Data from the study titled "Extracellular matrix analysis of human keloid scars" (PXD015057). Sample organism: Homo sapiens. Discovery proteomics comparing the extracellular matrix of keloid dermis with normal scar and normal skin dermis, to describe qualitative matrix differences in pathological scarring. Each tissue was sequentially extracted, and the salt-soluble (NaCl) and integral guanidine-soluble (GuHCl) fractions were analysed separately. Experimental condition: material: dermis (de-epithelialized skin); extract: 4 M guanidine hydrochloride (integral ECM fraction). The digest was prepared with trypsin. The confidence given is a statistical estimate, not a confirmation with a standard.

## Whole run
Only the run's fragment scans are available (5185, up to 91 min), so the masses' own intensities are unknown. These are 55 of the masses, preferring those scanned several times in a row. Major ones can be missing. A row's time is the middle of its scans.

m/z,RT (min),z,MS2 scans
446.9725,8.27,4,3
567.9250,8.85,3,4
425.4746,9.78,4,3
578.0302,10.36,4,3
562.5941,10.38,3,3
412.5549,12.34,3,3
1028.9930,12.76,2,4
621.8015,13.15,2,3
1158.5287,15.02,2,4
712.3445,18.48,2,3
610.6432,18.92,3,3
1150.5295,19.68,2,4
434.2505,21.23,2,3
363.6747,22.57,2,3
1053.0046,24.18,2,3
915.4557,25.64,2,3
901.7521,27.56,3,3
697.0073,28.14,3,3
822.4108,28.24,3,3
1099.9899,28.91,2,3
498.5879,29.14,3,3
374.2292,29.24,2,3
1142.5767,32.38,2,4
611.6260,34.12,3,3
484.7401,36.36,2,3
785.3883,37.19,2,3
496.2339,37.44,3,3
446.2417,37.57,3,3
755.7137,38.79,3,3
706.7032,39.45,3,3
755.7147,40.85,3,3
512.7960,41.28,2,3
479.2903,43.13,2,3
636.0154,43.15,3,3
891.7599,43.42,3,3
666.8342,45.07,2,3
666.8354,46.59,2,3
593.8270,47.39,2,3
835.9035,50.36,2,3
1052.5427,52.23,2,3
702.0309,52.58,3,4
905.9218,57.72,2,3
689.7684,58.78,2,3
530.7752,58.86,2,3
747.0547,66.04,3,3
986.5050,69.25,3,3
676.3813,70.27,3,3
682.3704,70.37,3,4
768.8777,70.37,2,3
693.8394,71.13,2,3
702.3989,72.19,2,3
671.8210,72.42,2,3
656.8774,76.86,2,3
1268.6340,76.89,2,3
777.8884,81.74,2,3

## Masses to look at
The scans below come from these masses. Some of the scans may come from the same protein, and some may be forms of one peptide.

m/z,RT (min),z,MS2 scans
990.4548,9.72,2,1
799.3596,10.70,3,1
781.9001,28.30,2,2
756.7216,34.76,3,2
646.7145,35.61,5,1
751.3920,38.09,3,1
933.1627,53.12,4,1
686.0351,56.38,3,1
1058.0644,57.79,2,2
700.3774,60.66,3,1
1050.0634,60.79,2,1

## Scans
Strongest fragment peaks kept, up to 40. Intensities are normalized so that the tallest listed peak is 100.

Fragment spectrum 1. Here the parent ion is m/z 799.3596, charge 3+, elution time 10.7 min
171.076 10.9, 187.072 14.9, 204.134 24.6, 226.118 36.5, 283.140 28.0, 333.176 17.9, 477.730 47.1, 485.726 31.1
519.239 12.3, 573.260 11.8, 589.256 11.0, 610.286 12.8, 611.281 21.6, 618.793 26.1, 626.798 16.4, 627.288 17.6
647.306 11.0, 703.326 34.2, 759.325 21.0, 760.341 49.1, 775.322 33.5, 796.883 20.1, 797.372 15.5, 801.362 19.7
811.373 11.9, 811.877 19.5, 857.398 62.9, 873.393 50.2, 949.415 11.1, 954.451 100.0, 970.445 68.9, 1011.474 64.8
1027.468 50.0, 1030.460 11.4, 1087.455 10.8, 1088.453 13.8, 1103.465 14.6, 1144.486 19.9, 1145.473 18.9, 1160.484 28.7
Likeliest peptide: unassigned

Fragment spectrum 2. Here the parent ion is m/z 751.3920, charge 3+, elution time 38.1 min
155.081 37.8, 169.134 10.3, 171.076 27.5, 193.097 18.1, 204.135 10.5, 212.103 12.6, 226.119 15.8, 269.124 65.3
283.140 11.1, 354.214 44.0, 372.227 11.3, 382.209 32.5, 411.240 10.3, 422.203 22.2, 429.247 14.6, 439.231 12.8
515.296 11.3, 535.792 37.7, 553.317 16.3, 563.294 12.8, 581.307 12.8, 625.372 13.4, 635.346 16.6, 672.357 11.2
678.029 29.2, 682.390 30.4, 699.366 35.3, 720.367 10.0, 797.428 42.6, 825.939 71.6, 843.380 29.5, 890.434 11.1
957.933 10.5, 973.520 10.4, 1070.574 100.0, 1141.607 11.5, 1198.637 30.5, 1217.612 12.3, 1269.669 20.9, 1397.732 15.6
Likeliest peptide: GYPGNIGPVGAAGAPGPHGPVGPAGK
Match confidence: 0.99
From: Collagen alpha-2(I) chain (COL1A2, P08123)
Fragment assignments: 1070.574 (y12) | 825.939 (y20^2) | 269.124 (internal PGN) | 354.214 (y4-H2O) | 797.428 (y19^2) | 155.081 (internal PG) | 535.792 (y12^2) | 699.366 (y17^2) | 382.209 (internal PGNI) | 1198.637 (y14) | 682.390 (y8) | 678.029 (y24^3) | 1269.669 (y15) | 193.097 (a2) | 635.346 (y15^2) | 226.119 (internal GAP) | 1397.732 (y17) | 429.247 (y5) | 625.372 (y7) | 439.231 (internal PGNIG) | 1141.607 (y13) | 372.227 (y4) | 283.140 (internal GAPG) | 204.135 (y2) | 973.520 (y11)

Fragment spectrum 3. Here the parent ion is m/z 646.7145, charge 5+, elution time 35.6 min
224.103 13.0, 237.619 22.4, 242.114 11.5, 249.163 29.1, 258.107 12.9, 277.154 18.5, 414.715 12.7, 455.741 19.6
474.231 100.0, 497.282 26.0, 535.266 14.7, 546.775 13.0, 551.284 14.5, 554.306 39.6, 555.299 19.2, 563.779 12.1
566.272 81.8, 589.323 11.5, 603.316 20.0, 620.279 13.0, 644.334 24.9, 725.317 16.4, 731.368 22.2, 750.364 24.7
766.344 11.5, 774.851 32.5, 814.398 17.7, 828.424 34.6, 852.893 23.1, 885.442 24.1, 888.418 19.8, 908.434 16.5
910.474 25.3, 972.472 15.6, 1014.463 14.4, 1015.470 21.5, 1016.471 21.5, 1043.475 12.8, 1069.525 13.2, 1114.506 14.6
Likeliest peptide: GPSGP(ox)P(ox)GPDGNKGEP(ox)GVVGAVGTAGPSGPSGLP(ox)GER
Match confidence: 0.15
Runners-up: GPSGPP(ox)GP(ox)DGNKGEP(ox)GVVGAVGTAGPSGPSGLP(ox)GER [0.15]
From: Collagen alpha-2(I) chain (COL1A2, P08123), if the peptide is right
Fragment assignments (top candidate): 474.231 (y4) | 828.424 (y8) | 774.851 (b17^2) | 910.474 (y21-H2O^2) | 644.334 (y6) | 885.442 (y9) | 852.893 (b19^2) | 237.619 (y4^2) | 731.368 (y7) | 888.418 (b20^2) | 725.317 (b16^2) | 972.472 (y10) | 535.266 (y11^2) | 1069.525 (y11) | 224.103 (b3-H2O) | 258.107 (internal SGP(ox)) | 414.715 (y8^2) | 563.779 (y12^2) | 766.344 (b17-NH3^2) | 242.114 (b3)

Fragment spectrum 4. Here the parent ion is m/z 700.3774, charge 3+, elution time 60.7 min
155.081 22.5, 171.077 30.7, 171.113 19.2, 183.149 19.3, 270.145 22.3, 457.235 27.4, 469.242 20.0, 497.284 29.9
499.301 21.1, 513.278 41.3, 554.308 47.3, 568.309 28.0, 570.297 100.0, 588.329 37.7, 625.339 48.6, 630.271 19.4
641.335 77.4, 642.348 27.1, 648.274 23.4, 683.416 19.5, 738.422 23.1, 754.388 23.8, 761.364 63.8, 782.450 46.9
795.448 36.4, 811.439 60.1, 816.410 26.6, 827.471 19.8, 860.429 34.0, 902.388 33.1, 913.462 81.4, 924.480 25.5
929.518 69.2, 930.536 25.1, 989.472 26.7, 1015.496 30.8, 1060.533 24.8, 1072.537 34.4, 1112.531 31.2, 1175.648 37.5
Likeliest peptide: GLP(ox)GVAGAVGEPGPLGIAGPP(ox)GAR
Match confidence: 0.20
Runners-up: GLP(ox)GVAGAVGEP(ox)GPLGIAGPPGAR [0.15]
From: Collagen alpha-2(I) chain (COL1A2, P08123), if the peptide is right
Fragment assignments (top candidate): 570.297 (y6) | 641.335 (y7) | 811.439 (y9) | 513.278 (y5) | 588.329 (y13^2) | 1175.648 (y13) | 795.448 (b10) | 568.309 (b7) | 924.480 (b11) | 1060.533 (b13-H2O) | 738.422 (b9) | 270.145 (internal P(ox)GV) | 469.242 (internal P(ox)GVAGA) | 171.113 (b2)

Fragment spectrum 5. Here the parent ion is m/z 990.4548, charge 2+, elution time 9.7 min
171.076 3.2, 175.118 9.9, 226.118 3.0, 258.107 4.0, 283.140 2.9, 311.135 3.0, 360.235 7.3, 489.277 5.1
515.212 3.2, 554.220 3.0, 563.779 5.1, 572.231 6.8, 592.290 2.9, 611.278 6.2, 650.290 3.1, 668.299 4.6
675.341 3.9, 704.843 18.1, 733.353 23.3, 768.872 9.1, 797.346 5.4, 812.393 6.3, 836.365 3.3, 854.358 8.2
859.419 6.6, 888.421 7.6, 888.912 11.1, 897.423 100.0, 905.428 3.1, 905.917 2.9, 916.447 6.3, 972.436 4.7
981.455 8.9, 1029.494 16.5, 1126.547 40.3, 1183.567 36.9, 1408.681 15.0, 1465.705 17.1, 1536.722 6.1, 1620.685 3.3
Likeliest peptide: GEP(ox)GSAGPQGPP(ox)GPSGEEGKR
Match confidence: 0.75
From: Collagen alpha-2(I) chain (COL1A2, P08123), if the peptide is right
Fragment assignments: 897.423 (y19^2) | 1126.547 (y11) | 1183.567 (y12) | 733.353 (y15^2) | 704.843 (y14^2) | 1465.705 (y15) | 1029.494 (y10) | 1408.681 (y14) | 888.912 (y19-NH3^2) | 175.118 (y1) | 768.872 (y16^2) | 981.455 (precursor-H2O^2) | 854.358 (b10) | 888.421 (y19-H2O^2) | 360.235 (y3) | 572.231 (b7) | 859.419 (y8) | 916.447 (y9) | 812.393 (y17^2) | 797.346 (b9) | 563.779 (y11^2) | 489.277 (y4) | 258.107 (internal P(ox)GS) | 675.341 (y6) | 1620.685 (b18) | 515.212 (b6) | 171.076 (internal P(ox)G) | 226.118 (internal PQ) | 554.220 (b7-H2O) | 283.140 (internal GPQ) | 592.290 (y12^2)

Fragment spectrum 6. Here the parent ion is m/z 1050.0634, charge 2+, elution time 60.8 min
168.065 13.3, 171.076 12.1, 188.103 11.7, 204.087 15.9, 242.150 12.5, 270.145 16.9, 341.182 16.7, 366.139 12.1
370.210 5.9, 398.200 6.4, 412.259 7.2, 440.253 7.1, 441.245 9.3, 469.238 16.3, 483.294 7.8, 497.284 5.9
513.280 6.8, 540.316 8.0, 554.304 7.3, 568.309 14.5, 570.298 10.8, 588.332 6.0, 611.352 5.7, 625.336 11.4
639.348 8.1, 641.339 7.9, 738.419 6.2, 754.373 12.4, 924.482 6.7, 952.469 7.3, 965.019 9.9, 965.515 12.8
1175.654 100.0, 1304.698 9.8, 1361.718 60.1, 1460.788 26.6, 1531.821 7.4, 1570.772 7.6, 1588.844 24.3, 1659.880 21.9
Likeliest peptide: GLP(ox)GVAGAVGEPGPLGIAGPP(ox)GAR
Match confidence: 0.55
Runners-up: GLP(ox)GVAGAVGEP(ox)GPLGIAGPPGAR [0.15]
From: Collagen alpha-2(I) chain (COL1A2, P08123), if the peptide is right
Fragment assignments (top candidate): 1175.654 (y13) | 1361.718 (y15) | 1460.788 (y16) | 1588.844 (y18) | 1659.880 (y19) | 270.145 (internal P(ox)GV) | 341.182 (b4) | 469.238 (internal P(ox)GVAGA) | 568.309 (b7) | 965.515 (y22^2+i) | 242.150 (internal GIA) | 171.076 (internal P(ox)G) | 570.298 (y6) | 965.019 (y22^2) | 1304.698 (y14) | 639.348 (b8) | 540.316 (a7) | 641.339 (y7) | 1531.821 (y17) | 412.259 (a5) | 440.253 (b5) | 513.280 (y5) | 924.482 (b11) | 738.419 (b9) | 588.332 (y13^2) | 611.352 (a8)

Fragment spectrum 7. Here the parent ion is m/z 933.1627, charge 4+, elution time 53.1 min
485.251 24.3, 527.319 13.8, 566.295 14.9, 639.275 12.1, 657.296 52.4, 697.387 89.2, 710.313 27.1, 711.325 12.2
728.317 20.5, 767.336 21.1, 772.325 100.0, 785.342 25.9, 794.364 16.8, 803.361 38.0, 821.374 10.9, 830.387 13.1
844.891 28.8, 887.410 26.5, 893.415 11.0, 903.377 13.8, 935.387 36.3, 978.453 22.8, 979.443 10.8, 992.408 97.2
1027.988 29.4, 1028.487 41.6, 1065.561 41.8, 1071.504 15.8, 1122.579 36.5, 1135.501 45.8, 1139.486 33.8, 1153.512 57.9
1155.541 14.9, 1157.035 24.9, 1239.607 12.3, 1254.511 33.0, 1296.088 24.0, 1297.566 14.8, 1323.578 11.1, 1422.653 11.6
Likeliest peptide: GPQGHQGPAGPP(ox)GPP(ox)GPP(ox)GPP(ox)GVSGGGYDFGYDGDFYR
Match confidence: 0.30
From: Collagen alpha-2(I) chain (COL1A2, P08123), if the peptide is right
Fragment assignments: 772.325 (y6) | 992.408 (y8) | 657.296 (y5) | 1028.487 (b23^2+i) | 935.387 (y7) | 1139.486 (y9) | 1254.511 (y10) | 1027.988 (b23^2) | 844.891 (b19^2) | 887.410 (b10) | 1157.035 (b27^2) | 485.251 (y3) | 1296.088 (b29^2) | 978.453 (b22^2) | 1071.504 (b24^2) | 830.387 (b9) | 711.325 (b16^2) | 893.415 (b20^2)

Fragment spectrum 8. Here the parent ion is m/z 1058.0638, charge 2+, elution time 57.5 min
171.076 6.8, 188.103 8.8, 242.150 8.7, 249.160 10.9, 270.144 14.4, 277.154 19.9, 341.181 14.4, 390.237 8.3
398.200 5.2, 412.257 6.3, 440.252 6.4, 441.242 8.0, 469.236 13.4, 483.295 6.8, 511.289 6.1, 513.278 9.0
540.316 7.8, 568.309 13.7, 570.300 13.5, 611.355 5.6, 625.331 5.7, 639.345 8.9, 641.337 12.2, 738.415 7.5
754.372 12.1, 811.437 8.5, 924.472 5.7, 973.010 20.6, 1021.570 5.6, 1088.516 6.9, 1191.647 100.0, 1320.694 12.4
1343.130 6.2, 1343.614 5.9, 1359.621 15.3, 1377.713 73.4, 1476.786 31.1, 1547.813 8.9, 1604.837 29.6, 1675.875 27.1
Likeliest peptide: GLP(ox)GVAGAVGEP(ox)GPLGIAGPP(ox)GAR
Match confidence: 0.70
From: Collagen alpha-2(I) chain (COL1A2, P08123), if the peptide is right
Fragment assignments: 1191.647 (y13) | 1377.713 (y15) | 1476.786 (y16) | 1604.837 (y18) | 1675.875 (y19) | 973.010 (y22^2) | 341.181 (b4) | 270.144 (internal P(ox)GV) | 568.309 (b7) | 570.300 (y6) | 469.236 (internal P(ox)GVAGA) | 1320.694 (y14) | 641.337 (y7) | 513.278 (y5) | 639.345 (b8) | 1547.813 (y17) | 242.150 (internal GIA) | 811.437 (y9) | 540.316 (a7) | 738.415 (b9) | 483.295 (a6) | 171.076 (internal P(ox)G) | 440.252 (b5) | 412.257 (a5) | 511.289 (b6) | 924.472 (b11) | 1021.570 (y11) | 611.355 (a8)

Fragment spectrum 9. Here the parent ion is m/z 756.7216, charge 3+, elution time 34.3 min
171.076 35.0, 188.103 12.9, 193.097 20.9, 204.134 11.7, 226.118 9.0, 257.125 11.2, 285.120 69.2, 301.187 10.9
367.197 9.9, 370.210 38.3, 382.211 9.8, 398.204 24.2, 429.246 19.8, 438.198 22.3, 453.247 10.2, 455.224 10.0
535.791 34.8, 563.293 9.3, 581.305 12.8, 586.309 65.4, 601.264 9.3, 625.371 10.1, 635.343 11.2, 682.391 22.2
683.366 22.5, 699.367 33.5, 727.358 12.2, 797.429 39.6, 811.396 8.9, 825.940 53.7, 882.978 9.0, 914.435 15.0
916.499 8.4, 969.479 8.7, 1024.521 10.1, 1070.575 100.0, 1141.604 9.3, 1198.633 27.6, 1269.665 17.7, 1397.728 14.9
Relative to scan 2, this peptide measures about 15.99 Da heavier. Recurring here: scan 2's y13, y14, y15, y15^2, y17, y17^2, y19^2 and y20^2.
Likeliest peptide: GYP(ox)GNIGPVGAAGAPGPHGPVGPAGK
Match confidence: 0.70
From: Collagen alpha-2(I) chain (COL1A2, P08123), if the peptide is right
Fragment assignments: 1070.575 (y12) | 285.120 (internal P(ox)GN) | 825.940 (y20^2) | 797.429 (y19^2) | 171.076 (internal P(ox)G) | 535.791 (y12^2) | 699.367 (y17^2) | 1198.633 (y14) | 398.204 (internal P(ox)GNI) | 682.391 (y8) | 193.097 (a2) | 429.246 (y5) | 1269.665 (y15) | 1397.728 (y17) | 204.134 (y2) | 635.343 (y15^2) | 257.125 (internal GAAG) | 453.247 (internal PVGAAG) | 625.371 (y7) | 455.224 (internal P(ox)GNIG) | 382.211 (internal NIGP) | 1141.604 (y13) | 601.264 (b6-NH3) | 226.118 (internal GAP) | 916.499 (y10)

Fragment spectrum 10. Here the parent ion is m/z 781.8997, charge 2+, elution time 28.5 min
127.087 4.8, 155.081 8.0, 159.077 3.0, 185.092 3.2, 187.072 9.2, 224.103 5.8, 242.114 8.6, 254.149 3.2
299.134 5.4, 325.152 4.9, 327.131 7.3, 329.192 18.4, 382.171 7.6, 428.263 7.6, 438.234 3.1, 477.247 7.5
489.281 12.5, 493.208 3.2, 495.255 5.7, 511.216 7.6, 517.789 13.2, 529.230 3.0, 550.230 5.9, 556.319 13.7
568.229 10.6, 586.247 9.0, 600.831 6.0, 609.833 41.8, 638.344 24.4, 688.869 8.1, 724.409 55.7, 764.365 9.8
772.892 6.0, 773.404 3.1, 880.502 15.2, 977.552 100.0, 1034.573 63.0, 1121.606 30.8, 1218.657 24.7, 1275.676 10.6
Likeliest peptide: GETGPSGPVGPAGAVGPR
Match confidence: 0.99
From: Collagen alpha-2(I) chain (COL1A2, P08123)
Fragment assignments: 977.552 (y11) | 1034.573 (y12) | 724.409 (y8) | 609.833 (y14^2) | 1121.606 (y13) | 1218.657 (y14) | 638.344 (y15^2) | 329.192 (y3) | 880.502 (y10) | 556.319 (y6) | 517.789 (y12^2) | 489.281 (y11^2) | 1275.676 (y15) | 568.229 (b7-H2O) | 764.365 (b9-H2O) | 187.072 (b2) | 586.247 (b7) | 242.114 (internal GPS) | 688.869 (y16^2) | 155.081 (internal GP) | 428.263 (y4) | 511.216 (b6-H2O) | 327.131 (b4-H2O) | 600.831 (y14-H2O^2) | 772.892 (precursor-H2O^2) | 224.103 (internal GPS-H2O) | 495.255 (internal PSGPVG) | 299.134 (internal GPSG) | 127.087 (internal GP-CO) | 254.149 (internal GPV) | 185.092 (internal PS) | 438.234 (internal PSGPV) | 159.077 (a2) | 529.230 (b6)

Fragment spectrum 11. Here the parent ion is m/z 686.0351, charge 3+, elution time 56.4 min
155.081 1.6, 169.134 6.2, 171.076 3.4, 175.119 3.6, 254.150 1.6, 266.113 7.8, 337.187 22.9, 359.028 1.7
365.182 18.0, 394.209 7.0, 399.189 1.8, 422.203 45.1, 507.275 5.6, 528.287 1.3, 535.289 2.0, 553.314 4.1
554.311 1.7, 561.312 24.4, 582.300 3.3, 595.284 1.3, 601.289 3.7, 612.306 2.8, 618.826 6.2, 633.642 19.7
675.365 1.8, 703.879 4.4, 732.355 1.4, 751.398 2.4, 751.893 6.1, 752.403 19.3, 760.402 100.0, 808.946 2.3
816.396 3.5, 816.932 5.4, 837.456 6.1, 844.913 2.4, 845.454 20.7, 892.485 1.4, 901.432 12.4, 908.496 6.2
Likeliest peptide: EGPVGLPGIDGRP(ox)GPIGPAGAR
Match confidence: 0.35
From: Collagen alpha-2(I) chain (COL1A2, P08123), if the peptide is right
Fragment assignments: 422.203 (b5-H2O) | 561.312 (y12^2) | 752.403 (y16^2) | 365.182 (b4-H2O) | 266.113 (b3-H2O) | 618.826 (y13^2) | 908.496 (y10) | 837.456 (y18^2) | 703.879 (y15^2) | 175.119 (y1) | 808.946 (y17^2) | 535.289 (b6-H2O) | 675.365 (y14^2) | 254.150 (internal GPV) | 528.287 (y6)

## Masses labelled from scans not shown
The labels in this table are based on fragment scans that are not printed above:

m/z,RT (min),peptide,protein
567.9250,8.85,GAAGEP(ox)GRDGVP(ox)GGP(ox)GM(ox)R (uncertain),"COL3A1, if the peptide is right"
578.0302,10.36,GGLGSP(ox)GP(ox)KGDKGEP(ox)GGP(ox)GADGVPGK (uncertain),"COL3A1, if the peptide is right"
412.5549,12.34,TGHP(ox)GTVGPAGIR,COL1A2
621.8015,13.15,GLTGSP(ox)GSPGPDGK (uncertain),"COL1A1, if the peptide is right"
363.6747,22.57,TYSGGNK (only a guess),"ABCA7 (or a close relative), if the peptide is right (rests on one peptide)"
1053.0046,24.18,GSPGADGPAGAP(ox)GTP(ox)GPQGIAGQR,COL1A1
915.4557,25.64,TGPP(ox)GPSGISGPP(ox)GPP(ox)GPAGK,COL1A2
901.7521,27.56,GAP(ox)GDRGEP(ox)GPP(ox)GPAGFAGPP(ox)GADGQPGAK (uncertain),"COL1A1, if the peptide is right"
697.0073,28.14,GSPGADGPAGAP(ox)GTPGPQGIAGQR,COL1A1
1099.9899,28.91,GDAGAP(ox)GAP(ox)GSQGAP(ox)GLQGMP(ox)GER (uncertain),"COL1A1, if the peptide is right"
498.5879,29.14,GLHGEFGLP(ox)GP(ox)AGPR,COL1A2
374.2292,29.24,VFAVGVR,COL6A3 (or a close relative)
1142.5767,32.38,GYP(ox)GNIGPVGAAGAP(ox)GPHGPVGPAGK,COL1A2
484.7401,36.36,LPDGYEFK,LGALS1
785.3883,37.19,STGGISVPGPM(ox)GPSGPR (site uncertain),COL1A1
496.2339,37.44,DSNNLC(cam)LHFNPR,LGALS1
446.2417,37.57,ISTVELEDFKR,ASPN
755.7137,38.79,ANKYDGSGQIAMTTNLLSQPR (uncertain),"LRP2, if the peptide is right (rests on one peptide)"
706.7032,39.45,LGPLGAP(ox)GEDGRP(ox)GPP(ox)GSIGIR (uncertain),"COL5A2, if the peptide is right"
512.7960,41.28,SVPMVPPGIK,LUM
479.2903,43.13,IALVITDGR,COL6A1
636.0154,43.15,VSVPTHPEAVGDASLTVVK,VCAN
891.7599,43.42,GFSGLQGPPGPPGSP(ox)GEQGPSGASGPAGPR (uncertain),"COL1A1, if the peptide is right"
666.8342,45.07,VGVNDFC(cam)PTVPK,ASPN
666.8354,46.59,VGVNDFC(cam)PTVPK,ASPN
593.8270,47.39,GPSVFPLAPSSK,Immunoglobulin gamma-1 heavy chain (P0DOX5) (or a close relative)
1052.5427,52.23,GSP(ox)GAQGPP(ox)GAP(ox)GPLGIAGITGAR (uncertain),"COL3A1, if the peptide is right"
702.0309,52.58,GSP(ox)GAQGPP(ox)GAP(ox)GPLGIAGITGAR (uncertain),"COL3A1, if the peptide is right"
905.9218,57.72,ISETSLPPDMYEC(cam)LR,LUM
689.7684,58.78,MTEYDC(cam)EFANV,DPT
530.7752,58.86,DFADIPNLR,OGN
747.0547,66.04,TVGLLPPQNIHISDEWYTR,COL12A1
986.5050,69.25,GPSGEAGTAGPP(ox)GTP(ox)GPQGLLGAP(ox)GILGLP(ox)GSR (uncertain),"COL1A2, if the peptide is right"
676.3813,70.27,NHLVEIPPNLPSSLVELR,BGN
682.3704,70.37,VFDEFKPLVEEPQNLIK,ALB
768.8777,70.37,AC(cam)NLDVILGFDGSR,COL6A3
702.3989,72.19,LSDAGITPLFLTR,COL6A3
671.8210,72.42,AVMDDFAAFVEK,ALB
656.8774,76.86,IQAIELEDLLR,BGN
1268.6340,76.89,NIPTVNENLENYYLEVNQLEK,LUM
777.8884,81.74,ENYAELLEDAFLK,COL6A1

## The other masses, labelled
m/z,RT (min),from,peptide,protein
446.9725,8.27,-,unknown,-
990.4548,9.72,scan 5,GEP(ox)GSAGPQGPP(ox)GPSGEEGKR (uncertain),"COL1A2, if the peptide is right"
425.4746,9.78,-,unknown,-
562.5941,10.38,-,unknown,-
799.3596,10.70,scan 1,unknown,-
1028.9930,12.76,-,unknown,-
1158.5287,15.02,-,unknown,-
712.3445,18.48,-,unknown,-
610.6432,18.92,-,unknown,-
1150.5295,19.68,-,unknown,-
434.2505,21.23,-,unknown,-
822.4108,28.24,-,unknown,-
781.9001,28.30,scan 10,GETGPSGPVGPAGAVGPR,COL1A2
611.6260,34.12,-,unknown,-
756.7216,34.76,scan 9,GYP(ox)GNIGPVGAAGAPGPHGPVGPAGK (uncertain),"COL1A2, if the peptide is right"
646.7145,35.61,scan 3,GPSGP(ox)P(ox)GPDGNKGEP(ox)GVVGAVGTAGPSGPSGLP(ox)GER (only a guess),"COL1A2, if the peptide is right"
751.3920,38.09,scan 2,GYPGNIGPVGAAGAPGPHGPVGPAGK,COL1A2
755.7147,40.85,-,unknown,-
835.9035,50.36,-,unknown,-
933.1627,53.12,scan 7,GPQGHQGPAGPP(ox)GPP(ox)GPP(ox)GPP(ox)GVSGGGYDFGYDGDFYR (only a guess),"COL1A2, if the peptide is right"
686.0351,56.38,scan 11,EGPVGLPGIDGRP(ox)GPIGPAGAR (only a guess),"COL1A2, if the peptide is right"
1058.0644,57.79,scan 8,GLP(ox)GVAGAVGEP(ox)GPLGIAGPP(ox)GAR (uncertain),"COL1A2, if the peptide is right"
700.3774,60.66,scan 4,GLP(ox)GVAGAVGEPGPLGIAGPP(ox)GAR (only a guess),"COL1A2, if the peptide is right"
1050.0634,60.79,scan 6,GLP(ox)GVAGAVGEPGPLGIAGPP(ox)GAR (uncertain),"COL1A2, if the peptide is right"
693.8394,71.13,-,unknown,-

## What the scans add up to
- Scans 2 and 10: 2 peptides of Collagen alpha-2(I) chain (COL1A2, P08123). These scans cover residues 949-974 and 979-996 of its 1366 residues. Scans 3, 4, 5, 6, 7, 8, 9 and 11 may belong here too.